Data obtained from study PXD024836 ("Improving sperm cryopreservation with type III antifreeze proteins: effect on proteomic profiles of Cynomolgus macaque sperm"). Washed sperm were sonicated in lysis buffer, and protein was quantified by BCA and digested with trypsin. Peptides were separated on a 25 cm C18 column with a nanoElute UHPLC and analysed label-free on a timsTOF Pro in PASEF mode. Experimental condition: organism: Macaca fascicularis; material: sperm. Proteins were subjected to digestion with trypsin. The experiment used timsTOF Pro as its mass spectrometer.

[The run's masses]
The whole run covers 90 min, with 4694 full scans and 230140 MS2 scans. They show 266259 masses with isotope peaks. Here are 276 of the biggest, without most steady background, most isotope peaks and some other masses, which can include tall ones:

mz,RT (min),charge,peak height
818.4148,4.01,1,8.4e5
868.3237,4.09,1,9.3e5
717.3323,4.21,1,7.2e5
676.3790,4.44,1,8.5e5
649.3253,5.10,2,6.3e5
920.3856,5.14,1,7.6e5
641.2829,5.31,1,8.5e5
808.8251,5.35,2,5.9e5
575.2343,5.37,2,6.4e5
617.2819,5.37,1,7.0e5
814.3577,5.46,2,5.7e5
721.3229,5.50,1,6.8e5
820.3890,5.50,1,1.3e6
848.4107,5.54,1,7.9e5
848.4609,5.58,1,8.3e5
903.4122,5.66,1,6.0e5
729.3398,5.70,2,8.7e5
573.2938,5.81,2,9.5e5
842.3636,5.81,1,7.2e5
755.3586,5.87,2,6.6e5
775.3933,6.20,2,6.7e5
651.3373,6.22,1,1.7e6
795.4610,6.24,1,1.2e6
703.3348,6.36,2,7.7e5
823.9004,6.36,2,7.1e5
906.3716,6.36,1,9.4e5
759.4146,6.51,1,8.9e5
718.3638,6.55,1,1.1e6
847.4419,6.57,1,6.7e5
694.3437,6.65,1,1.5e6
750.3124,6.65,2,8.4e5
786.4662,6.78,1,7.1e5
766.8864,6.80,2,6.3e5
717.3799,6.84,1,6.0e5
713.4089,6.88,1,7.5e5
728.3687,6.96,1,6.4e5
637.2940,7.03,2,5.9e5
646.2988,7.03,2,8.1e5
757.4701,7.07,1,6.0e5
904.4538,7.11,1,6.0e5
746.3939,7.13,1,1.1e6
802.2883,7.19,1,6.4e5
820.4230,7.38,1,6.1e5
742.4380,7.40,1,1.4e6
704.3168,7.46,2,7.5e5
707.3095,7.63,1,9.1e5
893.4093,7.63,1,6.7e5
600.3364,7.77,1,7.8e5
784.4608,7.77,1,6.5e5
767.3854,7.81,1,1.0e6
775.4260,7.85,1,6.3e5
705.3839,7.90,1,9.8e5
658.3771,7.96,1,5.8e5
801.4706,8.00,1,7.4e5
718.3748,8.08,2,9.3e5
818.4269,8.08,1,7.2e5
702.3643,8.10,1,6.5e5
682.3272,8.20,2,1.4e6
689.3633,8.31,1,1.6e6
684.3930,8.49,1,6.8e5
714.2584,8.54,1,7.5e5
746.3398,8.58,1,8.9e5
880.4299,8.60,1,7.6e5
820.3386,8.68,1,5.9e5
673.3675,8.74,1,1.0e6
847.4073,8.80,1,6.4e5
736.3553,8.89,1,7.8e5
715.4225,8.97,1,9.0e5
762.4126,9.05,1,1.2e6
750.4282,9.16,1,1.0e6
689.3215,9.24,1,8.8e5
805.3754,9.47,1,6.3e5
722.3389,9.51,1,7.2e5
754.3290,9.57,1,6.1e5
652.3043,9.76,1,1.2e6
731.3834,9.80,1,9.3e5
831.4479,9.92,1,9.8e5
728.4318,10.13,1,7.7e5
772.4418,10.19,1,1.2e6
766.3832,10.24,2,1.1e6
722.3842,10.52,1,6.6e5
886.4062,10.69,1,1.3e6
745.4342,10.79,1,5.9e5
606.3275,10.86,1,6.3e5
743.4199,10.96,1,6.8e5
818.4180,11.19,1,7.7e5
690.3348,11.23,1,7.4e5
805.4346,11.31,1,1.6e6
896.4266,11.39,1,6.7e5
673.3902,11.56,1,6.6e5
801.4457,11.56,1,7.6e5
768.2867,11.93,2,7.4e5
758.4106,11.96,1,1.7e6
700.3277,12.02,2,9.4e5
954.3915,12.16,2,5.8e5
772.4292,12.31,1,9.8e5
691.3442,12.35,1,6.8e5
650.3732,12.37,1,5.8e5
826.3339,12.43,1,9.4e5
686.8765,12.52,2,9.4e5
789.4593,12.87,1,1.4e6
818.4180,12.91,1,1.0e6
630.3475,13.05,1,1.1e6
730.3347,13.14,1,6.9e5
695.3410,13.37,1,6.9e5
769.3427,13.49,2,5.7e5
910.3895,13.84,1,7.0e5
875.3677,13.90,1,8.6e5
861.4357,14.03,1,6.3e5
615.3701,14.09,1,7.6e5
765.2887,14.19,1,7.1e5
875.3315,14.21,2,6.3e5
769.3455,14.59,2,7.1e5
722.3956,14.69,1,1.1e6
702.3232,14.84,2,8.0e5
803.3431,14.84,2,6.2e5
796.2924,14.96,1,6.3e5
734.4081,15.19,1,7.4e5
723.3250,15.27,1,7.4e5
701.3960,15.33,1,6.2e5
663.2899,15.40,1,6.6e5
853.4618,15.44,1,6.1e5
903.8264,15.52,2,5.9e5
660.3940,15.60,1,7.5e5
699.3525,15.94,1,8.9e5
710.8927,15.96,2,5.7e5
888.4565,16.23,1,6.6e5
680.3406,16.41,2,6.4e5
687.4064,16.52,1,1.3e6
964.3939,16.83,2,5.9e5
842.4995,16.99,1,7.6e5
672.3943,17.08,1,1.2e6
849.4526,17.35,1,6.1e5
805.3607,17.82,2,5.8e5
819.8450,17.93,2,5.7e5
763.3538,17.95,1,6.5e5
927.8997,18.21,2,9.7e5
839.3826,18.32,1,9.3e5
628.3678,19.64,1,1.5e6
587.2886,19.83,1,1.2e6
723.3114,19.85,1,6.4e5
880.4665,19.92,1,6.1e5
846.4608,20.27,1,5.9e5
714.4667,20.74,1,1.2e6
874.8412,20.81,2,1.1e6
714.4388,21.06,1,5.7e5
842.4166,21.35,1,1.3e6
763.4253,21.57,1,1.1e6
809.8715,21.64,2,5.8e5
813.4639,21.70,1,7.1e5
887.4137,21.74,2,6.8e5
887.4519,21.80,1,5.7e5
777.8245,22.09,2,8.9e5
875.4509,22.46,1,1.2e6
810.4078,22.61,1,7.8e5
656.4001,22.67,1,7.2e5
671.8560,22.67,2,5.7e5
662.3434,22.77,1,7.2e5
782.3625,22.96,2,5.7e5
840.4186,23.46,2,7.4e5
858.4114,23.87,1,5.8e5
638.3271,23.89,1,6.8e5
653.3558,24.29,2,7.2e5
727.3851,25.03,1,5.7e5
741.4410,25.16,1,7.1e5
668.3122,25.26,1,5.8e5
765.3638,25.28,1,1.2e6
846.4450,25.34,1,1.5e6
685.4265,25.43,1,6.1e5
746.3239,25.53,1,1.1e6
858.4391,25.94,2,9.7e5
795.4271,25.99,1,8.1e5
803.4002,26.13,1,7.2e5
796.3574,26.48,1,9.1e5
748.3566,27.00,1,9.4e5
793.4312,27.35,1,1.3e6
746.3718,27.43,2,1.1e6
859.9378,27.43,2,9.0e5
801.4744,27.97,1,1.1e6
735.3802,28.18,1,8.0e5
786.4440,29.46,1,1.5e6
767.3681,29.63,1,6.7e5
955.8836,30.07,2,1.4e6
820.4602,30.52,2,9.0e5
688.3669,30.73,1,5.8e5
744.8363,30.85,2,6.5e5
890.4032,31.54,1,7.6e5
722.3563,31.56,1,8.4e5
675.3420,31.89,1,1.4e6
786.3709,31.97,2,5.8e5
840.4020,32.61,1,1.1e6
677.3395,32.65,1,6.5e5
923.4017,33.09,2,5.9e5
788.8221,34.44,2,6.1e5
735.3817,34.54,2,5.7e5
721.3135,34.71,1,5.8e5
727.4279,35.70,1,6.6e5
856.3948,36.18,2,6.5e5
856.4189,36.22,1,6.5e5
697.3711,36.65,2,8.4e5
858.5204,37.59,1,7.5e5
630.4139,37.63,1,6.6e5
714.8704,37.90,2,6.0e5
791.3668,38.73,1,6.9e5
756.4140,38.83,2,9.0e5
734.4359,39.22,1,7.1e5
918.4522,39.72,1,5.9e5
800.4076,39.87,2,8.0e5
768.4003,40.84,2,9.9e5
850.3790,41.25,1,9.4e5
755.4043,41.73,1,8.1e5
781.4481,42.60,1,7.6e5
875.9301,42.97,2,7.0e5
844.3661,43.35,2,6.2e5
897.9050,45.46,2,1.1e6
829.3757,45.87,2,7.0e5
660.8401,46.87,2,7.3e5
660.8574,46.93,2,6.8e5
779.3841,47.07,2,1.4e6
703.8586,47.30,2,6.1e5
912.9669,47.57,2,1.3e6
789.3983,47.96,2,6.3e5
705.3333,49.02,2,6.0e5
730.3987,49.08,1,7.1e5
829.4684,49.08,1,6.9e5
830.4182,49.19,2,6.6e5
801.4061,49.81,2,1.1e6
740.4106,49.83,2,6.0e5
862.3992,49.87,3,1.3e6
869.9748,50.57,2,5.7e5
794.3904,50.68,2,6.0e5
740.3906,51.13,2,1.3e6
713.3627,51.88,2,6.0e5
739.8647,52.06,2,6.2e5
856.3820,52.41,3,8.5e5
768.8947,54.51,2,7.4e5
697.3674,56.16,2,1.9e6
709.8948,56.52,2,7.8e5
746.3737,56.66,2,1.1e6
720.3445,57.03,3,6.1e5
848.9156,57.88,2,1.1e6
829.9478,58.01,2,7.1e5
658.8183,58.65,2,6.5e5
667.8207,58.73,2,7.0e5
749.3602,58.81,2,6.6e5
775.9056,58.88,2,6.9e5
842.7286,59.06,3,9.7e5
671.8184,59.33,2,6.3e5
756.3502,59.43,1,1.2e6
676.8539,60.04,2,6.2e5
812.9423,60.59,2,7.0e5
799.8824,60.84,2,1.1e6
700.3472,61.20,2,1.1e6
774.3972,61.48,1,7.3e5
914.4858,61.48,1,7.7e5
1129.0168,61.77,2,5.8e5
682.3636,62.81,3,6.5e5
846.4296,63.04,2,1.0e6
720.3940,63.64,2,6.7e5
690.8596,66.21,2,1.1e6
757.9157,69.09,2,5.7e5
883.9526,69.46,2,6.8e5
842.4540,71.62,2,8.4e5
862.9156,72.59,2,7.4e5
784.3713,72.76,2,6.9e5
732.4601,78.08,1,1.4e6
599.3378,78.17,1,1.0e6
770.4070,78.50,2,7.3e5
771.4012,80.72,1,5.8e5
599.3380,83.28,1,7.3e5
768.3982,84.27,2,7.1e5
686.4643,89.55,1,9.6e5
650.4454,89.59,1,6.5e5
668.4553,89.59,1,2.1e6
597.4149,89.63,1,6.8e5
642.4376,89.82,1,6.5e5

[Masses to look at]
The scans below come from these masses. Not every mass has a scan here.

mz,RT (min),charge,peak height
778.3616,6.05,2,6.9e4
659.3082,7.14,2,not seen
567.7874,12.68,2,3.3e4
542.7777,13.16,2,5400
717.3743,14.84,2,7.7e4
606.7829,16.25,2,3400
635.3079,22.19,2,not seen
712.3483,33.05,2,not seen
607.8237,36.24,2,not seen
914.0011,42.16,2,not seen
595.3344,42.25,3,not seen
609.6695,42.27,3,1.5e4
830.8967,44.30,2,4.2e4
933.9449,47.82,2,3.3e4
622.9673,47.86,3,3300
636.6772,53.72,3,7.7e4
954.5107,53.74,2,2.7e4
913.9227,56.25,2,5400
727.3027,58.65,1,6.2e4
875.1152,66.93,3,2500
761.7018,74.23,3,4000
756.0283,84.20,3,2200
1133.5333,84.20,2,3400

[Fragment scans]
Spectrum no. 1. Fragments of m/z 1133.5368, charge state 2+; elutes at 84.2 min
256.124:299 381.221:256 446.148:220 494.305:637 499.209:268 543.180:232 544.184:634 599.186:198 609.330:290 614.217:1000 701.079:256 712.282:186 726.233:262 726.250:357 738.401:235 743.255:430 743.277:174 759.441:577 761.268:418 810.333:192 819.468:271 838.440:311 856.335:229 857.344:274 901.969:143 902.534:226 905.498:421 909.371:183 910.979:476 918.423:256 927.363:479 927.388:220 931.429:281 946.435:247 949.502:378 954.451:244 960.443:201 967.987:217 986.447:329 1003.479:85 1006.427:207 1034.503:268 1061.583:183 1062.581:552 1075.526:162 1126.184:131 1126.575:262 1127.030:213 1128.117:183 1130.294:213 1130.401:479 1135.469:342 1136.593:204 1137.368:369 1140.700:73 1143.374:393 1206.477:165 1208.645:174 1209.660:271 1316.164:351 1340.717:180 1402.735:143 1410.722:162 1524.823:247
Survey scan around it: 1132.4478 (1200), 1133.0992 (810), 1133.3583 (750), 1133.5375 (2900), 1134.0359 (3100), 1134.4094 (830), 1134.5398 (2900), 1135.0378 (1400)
Ion assignments:
y3 381.221
y4 494.305
b5 543.180
y5 609.330
b6 614.217
b7-NH3 726.233
b7 743.277
y7 819.468
b8 856.335
y16-H2O++ 901.969
b9-H2O 909.371
y16++ 910.979
b9 927.388
y9 1061.583
y10 1208.645
y12 1410.722
Candidate: C[Carbamidomethyl]TSN[Ammonia-loss]PAEIAMFLEPLDLPHK
Posterior probability: 70%
Other candidates: none in contention

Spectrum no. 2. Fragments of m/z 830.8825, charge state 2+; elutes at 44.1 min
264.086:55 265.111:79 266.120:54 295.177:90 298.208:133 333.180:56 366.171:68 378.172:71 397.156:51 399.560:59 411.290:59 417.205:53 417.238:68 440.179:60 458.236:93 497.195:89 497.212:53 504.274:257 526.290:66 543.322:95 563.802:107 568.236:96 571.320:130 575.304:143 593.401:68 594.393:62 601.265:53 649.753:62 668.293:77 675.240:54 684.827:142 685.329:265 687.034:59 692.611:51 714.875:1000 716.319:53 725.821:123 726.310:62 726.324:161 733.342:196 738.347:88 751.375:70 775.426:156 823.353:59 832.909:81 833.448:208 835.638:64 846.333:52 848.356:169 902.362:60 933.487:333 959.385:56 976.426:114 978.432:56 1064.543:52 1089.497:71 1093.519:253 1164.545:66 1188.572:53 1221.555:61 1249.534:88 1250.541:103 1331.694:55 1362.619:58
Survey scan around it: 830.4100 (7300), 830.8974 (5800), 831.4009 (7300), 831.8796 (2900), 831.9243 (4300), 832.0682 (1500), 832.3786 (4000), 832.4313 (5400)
Ion assignments:
a2 265.111
y3 417.238
b3 440.179
y9-H2O++ 458.236
b4 497.195
y4 504.274
b5 568.236
y5 575.304
y13++ 684.827
y7 775.426
y9 933.487
y10 1093.519
y11 1164.545
y12 1221.555
Candidate: YEFGAC[Carbamidomethyl]TGSLASLER
Posterior probability: 99%
Other candidates: none in contention

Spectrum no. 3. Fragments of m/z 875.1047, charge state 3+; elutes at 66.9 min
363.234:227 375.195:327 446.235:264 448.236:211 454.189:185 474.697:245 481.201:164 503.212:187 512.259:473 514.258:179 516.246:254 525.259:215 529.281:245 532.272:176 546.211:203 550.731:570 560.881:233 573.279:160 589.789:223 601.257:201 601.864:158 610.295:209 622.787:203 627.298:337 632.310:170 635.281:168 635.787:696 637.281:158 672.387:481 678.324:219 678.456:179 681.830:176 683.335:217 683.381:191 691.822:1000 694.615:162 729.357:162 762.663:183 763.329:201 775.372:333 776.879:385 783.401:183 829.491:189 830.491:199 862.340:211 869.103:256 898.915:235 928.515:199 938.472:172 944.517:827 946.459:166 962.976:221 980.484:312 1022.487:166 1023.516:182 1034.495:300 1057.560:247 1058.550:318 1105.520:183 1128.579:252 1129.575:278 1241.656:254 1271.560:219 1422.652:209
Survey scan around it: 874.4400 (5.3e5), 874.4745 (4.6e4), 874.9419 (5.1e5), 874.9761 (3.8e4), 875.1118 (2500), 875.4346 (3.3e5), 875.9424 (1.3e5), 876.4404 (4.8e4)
Ion assignments:
y3 375.195
y4 446.235
b5 516.246
y10++ 529.281
b6 573.279
b13++ 635.281
y6 672.387
b14++ 691.822
parent-H2O+++ 869.103
y10 1057.560
y11 1128.579
y11 isotope 1129.575
y12 1241.656
Candidate: AMEAIGHAGTC[Carbamidomethyl]LGILANDGVLLAAER
Posterior probability: 60%
Other candidates: none in contention

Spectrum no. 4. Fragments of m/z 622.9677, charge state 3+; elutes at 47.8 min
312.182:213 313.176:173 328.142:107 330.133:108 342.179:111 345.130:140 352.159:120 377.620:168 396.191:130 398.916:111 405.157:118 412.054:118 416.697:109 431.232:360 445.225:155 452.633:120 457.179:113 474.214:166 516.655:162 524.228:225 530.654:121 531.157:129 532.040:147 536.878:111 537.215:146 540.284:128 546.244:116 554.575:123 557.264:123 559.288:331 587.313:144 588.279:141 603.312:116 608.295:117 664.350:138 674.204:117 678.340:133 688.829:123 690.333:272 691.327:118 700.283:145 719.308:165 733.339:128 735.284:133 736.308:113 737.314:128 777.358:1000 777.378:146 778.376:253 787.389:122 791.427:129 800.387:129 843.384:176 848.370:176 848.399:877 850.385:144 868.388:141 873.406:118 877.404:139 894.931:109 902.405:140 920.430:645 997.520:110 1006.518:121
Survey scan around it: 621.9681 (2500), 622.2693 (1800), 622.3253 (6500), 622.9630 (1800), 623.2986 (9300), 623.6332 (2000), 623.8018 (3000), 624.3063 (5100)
Ion assignments:
y3 431.232
y4 559.288
y5 690.333
y6 777.358
b8-H2O 787.389
y7 848.399
y16-H2O++ 868.388
y16++ 877.404
b9-H2O 902.405
b9 920.430
Candidate: IATSLDGFDVASMQQQR
Posterior probability: 90%
Other candidates: none in contention

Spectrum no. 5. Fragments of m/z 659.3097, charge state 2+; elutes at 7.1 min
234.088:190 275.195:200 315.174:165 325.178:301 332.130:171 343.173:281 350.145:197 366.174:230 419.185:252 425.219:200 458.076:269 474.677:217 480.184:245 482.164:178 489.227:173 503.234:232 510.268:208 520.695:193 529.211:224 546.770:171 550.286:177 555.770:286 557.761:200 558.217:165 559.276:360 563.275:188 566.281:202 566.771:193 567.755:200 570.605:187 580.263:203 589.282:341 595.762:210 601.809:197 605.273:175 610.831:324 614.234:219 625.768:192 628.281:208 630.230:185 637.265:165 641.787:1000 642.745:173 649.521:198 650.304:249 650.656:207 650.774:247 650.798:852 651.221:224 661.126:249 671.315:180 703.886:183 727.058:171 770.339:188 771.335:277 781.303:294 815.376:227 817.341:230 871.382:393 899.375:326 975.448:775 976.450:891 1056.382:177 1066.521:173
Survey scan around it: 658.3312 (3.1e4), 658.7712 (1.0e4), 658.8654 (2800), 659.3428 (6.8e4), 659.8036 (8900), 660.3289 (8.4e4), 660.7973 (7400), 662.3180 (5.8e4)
Ion assignments:
a3 315.174
b3 343.173
y9-NH3++ 557.761
y9++ 566.281
parent-H2O++ 650.304
parent-NH3++ 650.798
b7 770.339
a8 871.382
b8 899.375
y8 975.448
y8 isotope 976.450
Candidate: GERPSNEEIMR
Posterior probability: 55%
Other candidates: none in contention

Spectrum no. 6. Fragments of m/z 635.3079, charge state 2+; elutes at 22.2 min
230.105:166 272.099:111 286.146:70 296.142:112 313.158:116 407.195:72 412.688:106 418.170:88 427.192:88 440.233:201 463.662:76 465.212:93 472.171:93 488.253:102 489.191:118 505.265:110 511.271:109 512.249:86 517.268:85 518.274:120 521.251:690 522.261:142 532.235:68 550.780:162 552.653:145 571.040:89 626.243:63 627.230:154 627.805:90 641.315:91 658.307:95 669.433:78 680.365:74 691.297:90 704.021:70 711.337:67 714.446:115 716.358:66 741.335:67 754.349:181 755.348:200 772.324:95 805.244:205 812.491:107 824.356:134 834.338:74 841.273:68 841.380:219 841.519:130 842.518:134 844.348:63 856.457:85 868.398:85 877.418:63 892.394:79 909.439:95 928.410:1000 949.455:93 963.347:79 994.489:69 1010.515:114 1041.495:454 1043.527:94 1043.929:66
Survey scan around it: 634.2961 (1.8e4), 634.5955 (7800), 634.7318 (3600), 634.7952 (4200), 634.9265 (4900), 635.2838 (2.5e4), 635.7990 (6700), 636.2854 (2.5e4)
Ion assignments:
y2-NH3 286.146
y5++ 313.158
y3 440.233
y4 511.271
y9-H2O++ 512.249
y9++ 521.251
b7-H2O 741.335
y6 754.349
y7-NH3 824.356
y7 841.380
y8 928.410
y9 1041.495
Candidate: DILSSENAHQR
Posterior probability: 99%
Other candidates: none in contention

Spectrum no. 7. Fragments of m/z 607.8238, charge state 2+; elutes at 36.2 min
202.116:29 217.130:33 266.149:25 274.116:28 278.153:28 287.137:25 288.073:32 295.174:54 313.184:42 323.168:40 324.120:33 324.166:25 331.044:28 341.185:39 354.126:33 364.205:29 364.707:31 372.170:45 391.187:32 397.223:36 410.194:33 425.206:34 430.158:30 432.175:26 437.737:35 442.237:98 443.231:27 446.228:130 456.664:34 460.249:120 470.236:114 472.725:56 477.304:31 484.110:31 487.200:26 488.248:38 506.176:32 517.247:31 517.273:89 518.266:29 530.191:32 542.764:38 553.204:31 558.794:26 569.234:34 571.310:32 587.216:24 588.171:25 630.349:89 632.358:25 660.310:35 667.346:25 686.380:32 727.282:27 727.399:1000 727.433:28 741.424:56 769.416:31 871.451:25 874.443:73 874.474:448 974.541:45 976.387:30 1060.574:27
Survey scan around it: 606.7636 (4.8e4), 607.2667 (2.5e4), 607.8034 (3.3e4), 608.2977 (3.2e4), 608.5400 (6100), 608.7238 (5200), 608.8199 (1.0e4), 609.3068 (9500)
Ion assignments:
a4 313.184
b4-H2O 323.168
b4 341.185
y7++ 364.205
y8++ 437.737
y4 446.228
a5 460.249
b5-H2O 470.236
b5 488.248
y5 517.273
y6 630.349
y7 727.399
a8 741.424
b8 769.416
y8 874.474
y10 1060.574
Candidate: GPSVFPLAPSSR
Posterior probability: 99%
Other candidates: none in contention

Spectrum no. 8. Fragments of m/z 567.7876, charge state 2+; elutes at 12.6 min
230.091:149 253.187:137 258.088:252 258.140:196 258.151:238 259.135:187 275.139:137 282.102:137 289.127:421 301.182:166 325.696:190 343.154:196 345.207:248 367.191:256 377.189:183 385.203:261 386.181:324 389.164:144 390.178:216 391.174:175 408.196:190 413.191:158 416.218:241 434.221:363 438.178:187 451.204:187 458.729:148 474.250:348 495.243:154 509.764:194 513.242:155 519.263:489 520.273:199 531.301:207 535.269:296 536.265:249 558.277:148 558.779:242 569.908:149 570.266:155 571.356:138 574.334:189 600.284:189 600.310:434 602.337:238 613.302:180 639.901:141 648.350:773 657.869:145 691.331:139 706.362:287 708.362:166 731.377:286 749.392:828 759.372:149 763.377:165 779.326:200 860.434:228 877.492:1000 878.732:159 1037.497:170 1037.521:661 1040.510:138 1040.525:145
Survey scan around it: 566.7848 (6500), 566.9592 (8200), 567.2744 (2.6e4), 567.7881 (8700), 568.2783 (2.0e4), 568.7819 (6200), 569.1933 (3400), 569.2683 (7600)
Ion assignments:
a2 230.091
b2 258.088
y2-H2O 258.140
y5-H2O++ 259.135
b3 386.181
TSAE internal 389.164
C[Carbamidomethyl]KT internal 390.178
y4 434.221
y9++ 519.263
y5 535.269
parent-H2O++ 558.779
b5 600.310
y6 648.350
y7 749.392
y8 877.492
y9 1037.521
Candidate: PC[Carbamidomethyl]KTLTSAEK
Posterior probability: 99%
Other candidates: none in contention

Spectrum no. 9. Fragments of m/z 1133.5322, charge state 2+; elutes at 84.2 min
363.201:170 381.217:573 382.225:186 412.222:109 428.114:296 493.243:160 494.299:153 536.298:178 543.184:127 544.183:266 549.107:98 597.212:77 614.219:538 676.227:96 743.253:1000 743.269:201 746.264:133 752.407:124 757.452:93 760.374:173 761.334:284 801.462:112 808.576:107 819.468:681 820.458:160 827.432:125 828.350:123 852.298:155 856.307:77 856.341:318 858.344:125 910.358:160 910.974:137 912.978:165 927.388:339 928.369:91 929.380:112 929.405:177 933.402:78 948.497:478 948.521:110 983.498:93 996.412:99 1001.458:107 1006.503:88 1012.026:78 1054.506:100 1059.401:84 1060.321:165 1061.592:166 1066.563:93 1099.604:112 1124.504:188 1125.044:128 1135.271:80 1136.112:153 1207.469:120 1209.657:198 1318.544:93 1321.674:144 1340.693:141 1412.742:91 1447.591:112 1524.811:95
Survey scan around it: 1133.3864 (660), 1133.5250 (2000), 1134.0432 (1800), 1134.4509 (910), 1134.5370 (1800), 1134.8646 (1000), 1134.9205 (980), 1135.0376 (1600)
Ion assignments:
y3 381.217
b4-H2O 428.114
y4 494.299
b5 543.184
b6 614.219
b7 743.269
y7-H2O 801.462
y7 819.468
a8 828.350
b8 856.341
b9-NH3 910.358
y16++ 910.974
b9 927.388
y8 948.521
y9 1061.592
parent-NH3++ 1125.044
y11-H2O 1321.674
b13 1447.591
Candidate: C[Carbamidomethyl]TSN[Ammonia-loss]PAEIAMFLEPLDLPHK
Posterior probability: 70%
Other candidates: none in contention

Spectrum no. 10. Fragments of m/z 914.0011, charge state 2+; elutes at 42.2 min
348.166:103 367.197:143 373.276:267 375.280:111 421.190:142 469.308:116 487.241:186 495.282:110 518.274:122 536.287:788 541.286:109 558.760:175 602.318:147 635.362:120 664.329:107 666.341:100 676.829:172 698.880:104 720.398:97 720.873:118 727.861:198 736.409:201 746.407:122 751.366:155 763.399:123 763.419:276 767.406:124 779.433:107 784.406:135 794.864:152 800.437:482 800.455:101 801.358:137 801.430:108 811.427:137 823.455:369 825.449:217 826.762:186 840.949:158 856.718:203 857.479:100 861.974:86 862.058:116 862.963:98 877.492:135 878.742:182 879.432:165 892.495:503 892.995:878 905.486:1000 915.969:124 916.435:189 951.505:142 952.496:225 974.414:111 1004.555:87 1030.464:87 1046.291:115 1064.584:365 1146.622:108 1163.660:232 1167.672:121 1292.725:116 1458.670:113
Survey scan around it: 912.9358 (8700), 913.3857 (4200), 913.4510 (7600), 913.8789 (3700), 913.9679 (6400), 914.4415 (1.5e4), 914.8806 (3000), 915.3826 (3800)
Ion assignments:
b3-NH3 348.166
y3 373.276
b4-H2O 518.274
b4 536.287
b12++ 727.861
y6 736.409
b6 763.419
b13++ 784.406
y13++ 800.455
y7 823.455
b14++ 840.949
parent-NH3++ 905.486
y8 951.505
b8 1004.555
y9 1064.584
y10-NH3 1146.622
y10 1163.660
Candidate: NIHK[Carbamyl]QVIQSAYEIIK
Posterior probability: 90%
Other candidates: none in contention

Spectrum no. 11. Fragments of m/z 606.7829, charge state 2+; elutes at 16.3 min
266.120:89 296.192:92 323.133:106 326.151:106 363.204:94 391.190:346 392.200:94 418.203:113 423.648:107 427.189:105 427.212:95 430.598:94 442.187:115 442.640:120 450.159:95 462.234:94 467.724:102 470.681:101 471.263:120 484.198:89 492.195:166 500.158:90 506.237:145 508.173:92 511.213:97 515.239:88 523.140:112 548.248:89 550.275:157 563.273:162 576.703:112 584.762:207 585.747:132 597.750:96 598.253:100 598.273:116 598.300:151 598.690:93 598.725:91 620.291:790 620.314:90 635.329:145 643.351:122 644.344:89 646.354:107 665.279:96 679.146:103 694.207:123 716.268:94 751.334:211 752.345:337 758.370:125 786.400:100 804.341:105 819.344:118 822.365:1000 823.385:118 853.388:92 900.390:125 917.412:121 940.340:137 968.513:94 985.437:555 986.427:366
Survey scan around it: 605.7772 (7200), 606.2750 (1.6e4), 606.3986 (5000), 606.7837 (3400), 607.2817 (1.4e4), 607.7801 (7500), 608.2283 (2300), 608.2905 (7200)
Ion assignments:
a3 363.204
b3 391.190
b4 462.234
y5 563.273
parent-NH3++ 598.273
y6 620.291
b7 751.334
y8-H2O 804.341
y8 822.365
y9 985.437
Candidate: NLYAMGTSAER
Posterior probability: 99%
Other candidates: none in contention

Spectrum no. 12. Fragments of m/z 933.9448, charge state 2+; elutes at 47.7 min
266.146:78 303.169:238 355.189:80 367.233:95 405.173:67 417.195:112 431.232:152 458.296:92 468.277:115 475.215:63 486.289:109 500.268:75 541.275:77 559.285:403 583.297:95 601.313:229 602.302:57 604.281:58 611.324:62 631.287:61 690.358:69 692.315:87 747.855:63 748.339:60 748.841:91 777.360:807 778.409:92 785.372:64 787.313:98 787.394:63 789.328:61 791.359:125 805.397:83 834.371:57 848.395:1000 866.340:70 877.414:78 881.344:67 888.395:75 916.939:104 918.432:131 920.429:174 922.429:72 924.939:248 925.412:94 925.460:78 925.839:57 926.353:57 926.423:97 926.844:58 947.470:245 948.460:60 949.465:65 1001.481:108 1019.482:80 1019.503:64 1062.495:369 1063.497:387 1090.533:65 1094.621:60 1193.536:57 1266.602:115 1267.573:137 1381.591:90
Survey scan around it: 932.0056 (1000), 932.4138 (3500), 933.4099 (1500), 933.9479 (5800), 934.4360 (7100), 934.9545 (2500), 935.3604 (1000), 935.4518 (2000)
Same neutral mass as scan 4, at another charge and at about the same time. The peaks in common include scan 4's b9, y3, y4, y6, y7 and y16++.
Ion assignments:
y2 303.169
b4-H2O 355.189
TSLD internal 417.195
y3 431.232
a5 458.296
b5-H2O 468.277
b5 486.289
y4 559.285
b6-H2O 583.297
b6 601.313
y13++ 747.855
y6 777.360
b8-H2O 787.394
y14++ 791.359
b8 805.397
y7 848.395
y16++ 877.414
b9 920.429
parent-H2O++ 924.939
y8 947.470
b10-H2O 1001.481
b10 1019.503
y9 1062.495
y9 isotope 1063.497
b11 1090.533
y11 1266.602
y12 1381.591
Candidate: IATSLDGFDVASMQQQR
Posterior probability: 99%
Other candidates: none in contention

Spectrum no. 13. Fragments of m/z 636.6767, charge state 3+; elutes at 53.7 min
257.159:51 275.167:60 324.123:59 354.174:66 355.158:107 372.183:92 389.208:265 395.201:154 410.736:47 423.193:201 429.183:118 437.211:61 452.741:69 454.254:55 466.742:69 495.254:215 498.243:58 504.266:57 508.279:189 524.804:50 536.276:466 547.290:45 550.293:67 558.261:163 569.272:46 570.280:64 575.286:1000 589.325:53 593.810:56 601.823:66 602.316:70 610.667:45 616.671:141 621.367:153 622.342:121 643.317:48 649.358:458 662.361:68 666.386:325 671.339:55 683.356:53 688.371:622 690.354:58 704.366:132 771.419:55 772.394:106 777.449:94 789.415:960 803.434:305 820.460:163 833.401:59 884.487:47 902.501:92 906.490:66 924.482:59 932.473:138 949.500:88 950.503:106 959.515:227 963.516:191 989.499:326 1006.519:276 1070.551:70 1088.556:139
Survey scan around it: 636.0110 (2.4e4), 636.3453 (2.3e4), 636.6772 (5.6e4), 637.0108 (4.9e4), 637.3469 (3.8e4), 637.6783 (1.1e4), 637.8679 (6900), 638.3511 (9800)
Ion assignments:
y2-H2O 257.159
y2 275.167
y3-NH3 372.183
y3 389.208
a4 395.201
b7++ 410.736
b4 423.193
WNQ internal 429.183
GEHI internal 437.211
b8-NH3++ 466.742
b9-NH3++ 495.254
a5 508.279
b5 536.276
y4-NH3 558.261
y4 575.286
b11-H2O++ 601.823
b11-NH3++ 602.316
a6 621.367
b6 649.358
y5-NH3 671.339
y5 688.371
y6-NH3 772.394
y6 789.415
b7-NH3 803.434
b7 820.460
y7-H2O 884.487
y7 902.501
b8-NH3 932.473
b8 949.500
y8 959.515
b9-NH3 989.499
b9 1006.519
y9-H2O 1070.551
y9 1088.556
Candidate: VGEHILK[Carbamyl]EGLTIWNQK
Posterior probability: 90%
Other candidates: none in contention

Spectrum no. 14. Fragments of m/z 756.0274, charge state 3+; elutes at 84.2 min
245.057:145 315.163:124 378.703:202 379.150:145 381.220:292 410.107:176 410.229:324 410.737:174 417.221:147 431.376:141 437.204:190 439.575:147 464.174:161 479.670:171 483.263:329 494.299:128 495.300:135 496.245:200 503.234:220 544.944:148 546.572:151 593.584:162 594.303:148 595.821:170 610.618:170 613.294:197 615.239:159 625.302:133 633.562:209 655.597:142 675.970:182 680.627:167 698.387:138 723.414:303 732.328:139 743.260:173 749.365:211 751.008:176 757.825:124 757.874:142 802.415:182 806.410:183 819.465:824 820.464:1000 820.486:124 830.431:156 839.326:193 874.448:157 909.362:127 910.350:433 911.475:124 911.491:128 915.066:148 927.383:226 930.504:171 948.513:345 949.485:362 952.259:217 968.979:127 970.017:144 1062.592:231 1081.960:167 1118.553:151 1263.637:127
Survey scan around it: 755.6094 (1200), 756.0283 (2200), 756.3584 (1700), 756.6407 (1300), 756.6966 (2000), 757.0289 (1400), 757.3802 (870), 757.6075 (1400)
Ion assignments:
b2 245.057
y3 381.220
y7++ 410.229
y4 494.299
y10-H2O++ 595.821
PAEIAM internal 613.294
b7 743.260
y7 819.465
b8-NH3 839.326
b9-H2O 909.362
b9-NH3 910.350
b9 927.383
y8-H2O 930.504
y8 948.513
Candidate: C[Pyro-carbamidomethyl]TSNPAEIAMFLEPLDLPHK
Posterior probability: 40%
Other candidates: none in contention

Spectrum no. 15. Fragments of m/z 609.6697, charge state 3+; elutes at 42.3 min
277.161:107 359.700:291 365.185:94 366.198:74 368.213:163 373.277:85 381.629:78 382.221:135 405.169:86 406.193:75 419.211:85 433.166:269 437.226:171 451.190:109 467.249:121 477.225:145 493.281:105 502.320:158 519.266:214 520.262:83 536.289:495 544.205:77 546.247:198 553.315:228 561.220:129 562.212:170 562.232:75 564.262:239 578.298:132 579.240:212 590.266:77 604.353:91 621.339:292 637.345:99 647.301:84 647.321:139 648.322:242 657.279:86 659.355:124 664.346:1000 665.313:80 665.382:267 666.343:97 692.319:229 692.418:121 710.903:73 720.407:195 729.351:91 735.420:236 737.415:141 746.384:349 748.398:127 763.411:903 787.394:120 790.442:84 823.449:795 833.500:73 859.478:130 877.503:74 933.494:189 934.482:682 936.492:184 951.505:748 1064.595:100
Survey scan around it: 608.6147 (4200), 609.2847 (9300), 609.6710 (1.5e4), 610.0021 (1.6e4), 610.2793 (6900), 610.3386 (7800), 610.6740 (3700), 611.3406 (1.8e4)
Same neutral mass as scan 10, at another charge and at about the same time. Shared peaks include scan 10's b4, b6, y3, y7, y8 and y9.
Ion assignments:
y3 373.277
YEI internal 406.193
y8-H2O++ 467.249
y4 502.320
b4-NH3 519.266
b4 536.289
b5-NH3 647.321
b5 664.346
y5 665.382
a6 735.420
b6-NH3 746.384
b6 763.411
y7 823.449
b7-NH3 859.478
y8-H2O 933.494
y8-NH3 934.482
y8 951.505
y9 1064.595
Candidate: NIHK[Carbamyl]QVIQSAYEIIK
Posterior probability: 90%
Other candidates: none in contention

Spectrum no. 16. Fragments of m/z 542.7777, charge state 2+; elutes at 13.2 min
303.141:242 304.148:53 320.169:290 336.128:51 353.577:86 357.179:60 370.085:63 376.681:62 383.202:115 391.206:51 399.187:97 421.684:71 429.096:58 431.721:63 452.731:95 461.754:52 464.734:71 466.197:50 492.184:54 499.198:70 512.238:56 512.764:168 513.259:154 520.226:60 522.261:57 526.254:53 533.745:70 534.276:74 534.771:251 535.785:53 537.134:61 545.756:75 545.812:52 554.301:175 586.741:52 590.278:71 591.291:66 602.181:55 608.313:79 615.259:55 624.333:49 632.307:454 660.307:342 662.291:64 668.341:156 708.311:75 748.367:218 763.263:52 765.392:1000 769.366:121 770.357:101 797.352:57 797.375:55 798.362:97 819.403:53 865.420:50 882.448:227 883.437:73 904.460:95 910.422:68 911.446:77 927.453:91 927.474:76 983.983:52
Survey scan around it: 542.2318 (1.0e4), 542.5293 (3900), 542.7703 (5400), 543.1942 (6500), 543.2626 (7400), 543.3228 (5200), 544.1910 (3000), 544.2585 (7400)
Ion assignments:
b2-NH3 303.141
b2 320.169
y6++ 383.202
b6++ 399.187
y7-NH3++ 452.731
b4-H2O 513.259
parent-NH3++ 534.276
y4 554.301
a5 632.307
b5 660.307
y5 668.341
y6-NH3 748.367
y6 765.392
a6 769.366
b6 797.375
y7-NH3 904.460
Candidate: YRPNEHLR
Posterior probability: 98%
Other candidates: none in contention

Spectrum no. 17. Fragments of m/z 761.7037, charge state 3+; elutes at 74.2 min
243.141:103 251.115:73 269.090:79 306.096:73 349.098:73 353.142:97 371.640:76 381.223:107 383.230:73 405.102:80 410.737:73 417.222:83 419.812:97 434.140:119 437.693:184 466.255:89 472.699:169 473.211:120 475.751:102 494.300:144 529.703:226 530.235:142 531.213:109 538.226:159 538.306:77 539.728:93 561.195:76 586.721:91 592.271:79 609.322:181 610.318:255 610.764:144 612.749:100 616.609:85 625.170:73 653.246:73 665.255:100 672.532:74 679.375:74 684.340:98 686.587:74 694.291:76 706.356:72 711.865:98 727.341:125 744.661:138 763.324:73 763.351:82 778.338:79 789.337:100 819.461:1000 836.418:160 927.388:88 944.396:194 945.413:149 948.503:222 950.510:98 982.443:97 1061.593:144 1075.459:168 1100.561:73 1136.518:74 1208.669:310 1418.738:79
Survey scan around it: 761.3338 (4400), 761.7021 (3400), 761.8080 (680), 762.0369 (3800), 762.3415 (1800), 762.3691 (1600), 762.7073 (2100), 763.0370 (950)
Ion assignments:
y3 381.223
y8-NH3++ 466.255
y4 494.300
y5 609.322
y7 819.461
b9-NH3 927.388
b9 944.396
y8 948.503
y9 1061.593
b10 1075.459
y10 1208.669
Candidate: C[Carbamidomethyl]TSNPAEIAMFLEPLDLPHK
Posterior probability: 90%
Other candidates: none in contention

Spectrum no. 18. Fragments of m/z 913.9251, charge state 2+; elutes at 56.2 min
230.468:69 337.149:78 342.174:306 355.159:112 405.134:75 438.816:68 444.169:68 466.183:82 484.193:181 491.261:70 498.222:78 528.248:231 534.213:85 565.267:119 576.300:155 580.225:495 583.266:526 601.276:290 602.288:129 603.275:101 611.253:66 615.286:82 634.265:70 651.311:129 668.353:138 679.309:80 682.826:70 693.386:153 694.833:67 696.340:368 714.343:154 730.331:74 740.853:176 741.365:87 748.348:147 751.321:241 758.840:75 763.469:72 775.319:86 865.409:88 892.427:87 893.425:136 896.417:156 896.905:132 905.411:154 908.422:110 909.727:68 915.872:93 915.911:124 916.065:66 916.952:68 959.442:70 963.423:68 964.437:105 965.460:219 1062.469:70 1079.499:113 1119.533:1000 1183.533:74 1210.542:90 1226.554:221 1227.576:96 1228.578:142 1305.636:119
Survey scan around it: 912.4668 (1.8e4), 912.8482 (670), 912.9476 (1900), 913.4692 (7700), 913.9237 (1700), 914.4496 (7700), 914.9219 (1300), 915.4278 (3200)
Ion assignments:
y3 466.183
b5-H2O 484.193
y4 580.225
b6-H2O 583.266
b6 601.276
b7-H2O 730.331
y12-NH3++ 740.853
b7 748.348
y5 751.321
parent-NH3++ 905.411
b9 963.423
y7 965.460
y8-NH3 1062.469
y8 1079.499
y9 1226.554
Candidate: EEAATVFNTLK[Carbamyl]NMC[Carbamidomethyl]R
Posterior probability: 90%
Other candidates: none in contention

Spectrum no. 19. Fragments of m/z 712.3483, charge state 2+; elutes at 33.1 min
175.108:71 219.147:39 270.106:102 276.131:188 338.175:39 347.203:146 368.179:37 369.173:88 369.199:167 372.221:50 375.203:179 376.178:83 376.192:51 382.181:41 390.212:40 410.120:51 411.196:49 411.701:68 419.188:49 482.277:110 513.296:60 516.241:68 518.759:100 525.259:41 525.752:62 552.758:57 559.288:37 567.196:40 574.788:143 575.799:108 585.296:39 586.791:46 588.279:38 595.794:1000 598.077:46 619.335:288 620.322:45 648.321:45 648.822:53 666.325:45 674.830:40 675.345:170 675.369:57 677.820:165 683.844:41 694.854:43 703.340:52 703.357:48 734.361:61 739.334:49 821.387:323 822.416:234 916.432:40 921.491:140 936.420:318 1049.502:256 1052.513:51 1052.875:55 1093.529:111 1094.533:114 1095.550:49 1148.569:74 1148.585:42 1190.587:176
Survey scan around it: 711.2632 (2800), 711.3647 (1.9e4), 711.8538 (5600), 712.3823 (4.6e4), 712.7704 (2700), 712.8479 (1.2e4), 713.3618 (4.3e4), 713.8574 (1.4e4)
Ion assignments:
b3 276.131
a4 347.203
y3 369.199
b4 375.203
y7++ 411.196
y4 482.277
y9-H2O++ 516.241
y9++ 525.259
y10++ 574.788
b6-H2O 585.296
y5 619.335
y11++ 648.321
y11++ isotope 648.822
y12-H2O++ 674.830
y12++ 683.844
parent-H2O++ 703.357
y6 734.361
y7 821.387
y8 936.420
y9 1049.502
b11-H2O 1094.533
y10 1148.585
Candidate: GAFVIDSDHLGHR
Posterior probability: 99%
Other candidates: none in contention

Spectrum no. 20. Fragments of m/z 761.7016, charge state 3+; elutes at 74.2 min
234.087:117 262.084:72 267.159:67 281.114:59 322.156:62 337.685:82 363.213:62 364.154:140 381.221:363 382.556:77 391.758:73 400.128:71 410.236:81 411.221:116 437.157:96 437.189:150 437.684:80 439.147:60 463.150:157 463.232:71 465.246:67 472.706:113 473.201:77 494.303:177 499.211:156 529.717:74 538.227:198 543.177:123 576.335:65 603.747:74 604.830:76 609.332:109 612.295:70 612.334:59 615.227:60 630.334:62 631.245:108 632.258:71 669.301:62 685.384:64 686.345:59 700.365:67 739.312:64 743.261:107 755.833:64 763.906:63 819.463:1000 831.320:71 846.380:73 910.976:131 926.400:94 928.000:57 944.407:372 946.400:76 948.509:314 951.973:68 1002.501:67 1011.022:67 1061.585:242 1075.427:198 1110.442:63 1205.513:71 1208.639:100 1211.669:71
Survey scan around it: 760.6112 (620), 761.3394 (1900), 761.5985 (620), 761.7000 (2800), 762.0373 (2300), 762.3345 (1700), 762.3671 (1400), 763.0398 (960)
The same precursor as scan 17 and at about the same time. Recurring here: scan 17's b9, y3, y4, y5, y7, y8 and y9.
Ion assignments:
a2 234.087
b2 262.084
y3-H2O 363.213
y3 381.221
y7++ 410.236
PAEI internal 411.221
b4 463.150
IAMF internal 463.232
y4 494.303
b5-NH3 543.177
y10++ 604.830
y5 609.332
b6 631.245
b7-NH3 743.261
y7 819.463
y16++ 910.976
b9-H2O 926.400
b9 944.407
y8 948.509
y18-H2O++ 1002.501
y9 1061.585
y10 1208.639
Candidate: C[Carbamidomethyl]TSNPAEIAMFLEPLDLPHK
Posterior probability: 99%
Other candidates: none in contention

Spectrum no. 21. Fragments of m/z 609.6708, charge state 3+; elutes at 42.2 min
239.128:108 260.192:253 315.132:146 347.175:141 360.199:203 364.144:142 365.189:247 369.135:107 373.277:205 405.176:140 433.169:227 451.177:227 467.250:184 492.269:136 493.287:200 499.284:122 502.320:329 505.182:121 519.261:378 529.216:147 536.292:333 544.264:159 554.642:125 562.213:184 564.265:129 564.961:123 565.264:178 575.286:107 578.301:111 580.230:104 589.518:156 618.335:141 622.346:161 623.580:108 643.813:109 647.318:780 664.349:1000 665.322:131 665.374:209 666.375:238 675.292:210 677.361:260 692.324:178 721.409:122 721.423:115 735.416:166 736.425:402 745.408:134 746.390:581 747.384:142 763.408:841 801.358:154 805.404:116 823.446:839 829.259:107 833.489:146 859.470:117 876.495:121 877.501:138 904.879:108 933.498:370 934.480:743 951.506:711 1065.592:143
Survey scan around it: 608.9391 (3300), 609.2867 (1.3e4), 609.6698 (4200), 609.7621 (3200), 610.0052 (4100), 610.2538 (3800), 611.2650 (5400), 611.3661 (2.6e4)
Same neutral mass as scan 10, at another charge and at about the same time. The peaks in common include scan 10's b4, b6, y3, y6, y7 and y8.
Ion assignments:
y2 260.192
b3-H2O 347.175
y6-NH3++ 360.199
AYE internal 364.144
b3 365.189
y3 373.277
SAYE internal 451.177
y8-H2O++ 467.250
y4 502.320
b4-NH3 519.261
b4 536.292
b5-NH3 647.318
b5 664.349
y5 665.374
a6 735.416
y6 736.425
b6-H2O 745.408
b6-NH3 746.390
b6 763.408
y7 823.446
b7-NH3 859.470
b7 876.495
y8-H2O 933.498
y8-NH3 934.480
y8 951.506
Candidate: NIHK[Carbamyl]QVIQSAYEIIK
Posterior probability: 90%
Other candidates: none in contention

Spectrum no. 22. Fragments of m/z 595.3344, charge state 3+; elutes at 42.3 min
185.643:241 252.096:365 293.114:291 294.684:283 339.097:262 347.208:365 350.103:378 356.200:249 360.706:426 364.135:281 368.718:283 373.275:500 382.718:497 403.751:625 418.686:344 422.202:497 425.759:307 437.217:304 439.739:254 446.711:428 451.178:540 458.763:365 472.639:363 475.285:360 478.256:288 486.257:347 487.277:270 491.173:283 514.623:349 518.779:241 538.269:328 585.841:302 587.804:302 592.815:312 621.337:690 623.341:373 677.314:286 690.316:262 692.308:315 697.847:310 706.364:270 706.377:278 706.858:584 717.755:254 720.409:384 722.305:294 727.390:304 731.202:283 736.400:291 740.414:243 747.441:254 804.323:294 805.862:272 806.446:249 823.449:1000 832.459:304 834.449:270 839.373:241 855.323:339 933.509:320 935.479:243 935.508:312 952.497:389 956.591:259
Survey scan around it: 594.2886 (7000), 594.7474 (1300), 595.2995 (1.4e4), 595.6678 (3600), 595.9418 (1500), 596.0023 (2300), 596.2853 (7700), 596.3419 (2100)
Compared with scan 15, this peptide measures about 43.01 Da lighter. The peaks in common include scan 15's y3 and y7. Shifted by that mass: that scan's b5 to 621.337, b6 to 720.409.
Ion assignments:
b6++ 360.706
y6++ 368.718
y3 373.275
SAYE internal 451.178
b4-H2O 475.285
b5 621.337
b12-NH3++ 697.847
b12++ 706.364
b6 720.409
y7 823.449
y8-H2O 933.509
Candidate: NIHKQVIQSAYEIIK
Posterior probability: 90%
Other candidates: none in contention

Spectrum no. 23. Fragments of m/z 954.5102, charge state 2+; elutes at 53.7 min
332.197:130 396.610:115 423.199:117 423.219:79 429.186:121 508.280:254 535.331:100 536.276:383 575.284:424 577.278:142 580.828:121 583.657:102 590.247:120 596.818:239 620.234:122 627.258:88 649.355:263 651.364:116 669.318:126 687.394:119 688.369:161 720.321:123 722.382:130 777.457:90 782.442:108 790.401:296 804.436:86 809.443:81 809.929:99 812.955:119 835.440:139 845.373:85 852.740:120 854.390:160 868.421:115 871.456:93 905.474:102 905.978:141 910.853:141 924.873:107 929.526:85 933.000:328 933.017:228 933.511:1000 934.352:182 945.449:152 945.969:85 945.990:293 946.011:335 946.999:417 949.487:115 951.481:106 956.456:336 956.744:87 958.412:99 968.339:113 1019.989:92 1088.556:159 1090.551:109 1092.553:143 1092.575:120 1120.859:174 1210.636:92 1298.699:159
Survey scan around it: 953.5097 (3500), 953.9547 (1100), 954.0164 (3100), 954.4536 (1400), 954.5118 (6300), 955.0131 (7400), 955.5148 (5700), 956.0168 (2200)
Ion assignments:
b4 423.199
a5 508.280
b5 536.276
y4 575.284
b6 649.355
y5 688.369
parent-NH3++ 945.990
b8 949.487
y9 1088.556
Candidate: VGEHILK[Carbamyl]EGLTIWNQK
Posterior probability: 40%
Other candidates: none in contention

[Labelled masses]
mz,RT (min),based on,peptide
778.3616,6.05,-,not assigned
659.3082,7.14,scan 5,GERPSNEEIMR (uncertain)
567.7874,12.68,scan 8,PC[Carbamidomethyl]KTLTSAEK
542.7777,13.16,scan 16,YRPNEHLR
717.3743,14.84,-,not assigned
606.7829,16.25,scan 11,NLYAMGTSAER
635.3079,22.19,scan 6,DILSSENAHQR
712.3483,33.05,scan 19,GAFVIDSDHLGHR
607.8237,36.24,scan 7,GPSVFPLAPSSR
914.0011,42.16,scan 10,NIHK[Carbamyl]QVIQSAYEIIK
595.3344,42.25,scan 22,NIHKQVIQSAYEIIK
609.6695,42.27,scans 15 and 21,NIHK[Carbamyl]QVIQSAYEIIK
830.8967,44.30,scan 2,YEFGAC[Carbamidomethyl]TGSLASLER
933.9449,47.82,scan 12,IATSLDGFDVASMQQQR
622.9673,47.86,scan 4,IATSLDGFDVASMQQQR
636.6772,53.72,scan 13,VGEHILK[Carbamyl]EGLTIWNQK
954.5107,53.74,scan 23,VGEHILK[Carbamyl]EGLTIWNQK (only a guess)
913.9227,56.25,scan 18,EEAATVFNTLK[Carbamyl]NMC[Carbamidomethyl]R
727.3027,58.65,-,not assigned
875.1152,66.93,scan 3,AMEAIGHAGTC[Carbamidomethyl]LGILANDGVLLAAER (uncertain)
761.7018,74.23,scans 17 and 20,C[Carbamidomethyl]TSNPAEIAMFLEPLDLPHK
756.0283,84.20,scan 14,C[Pyro-carbamidomethyl]TSNPAEIAMFLEPLDLPHK (only a guess)
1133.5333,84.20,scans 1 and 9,C[Carbamidomethyl]TSN[Ammonia-loss]PAEIAMFLEPLDLPHK (uncertain)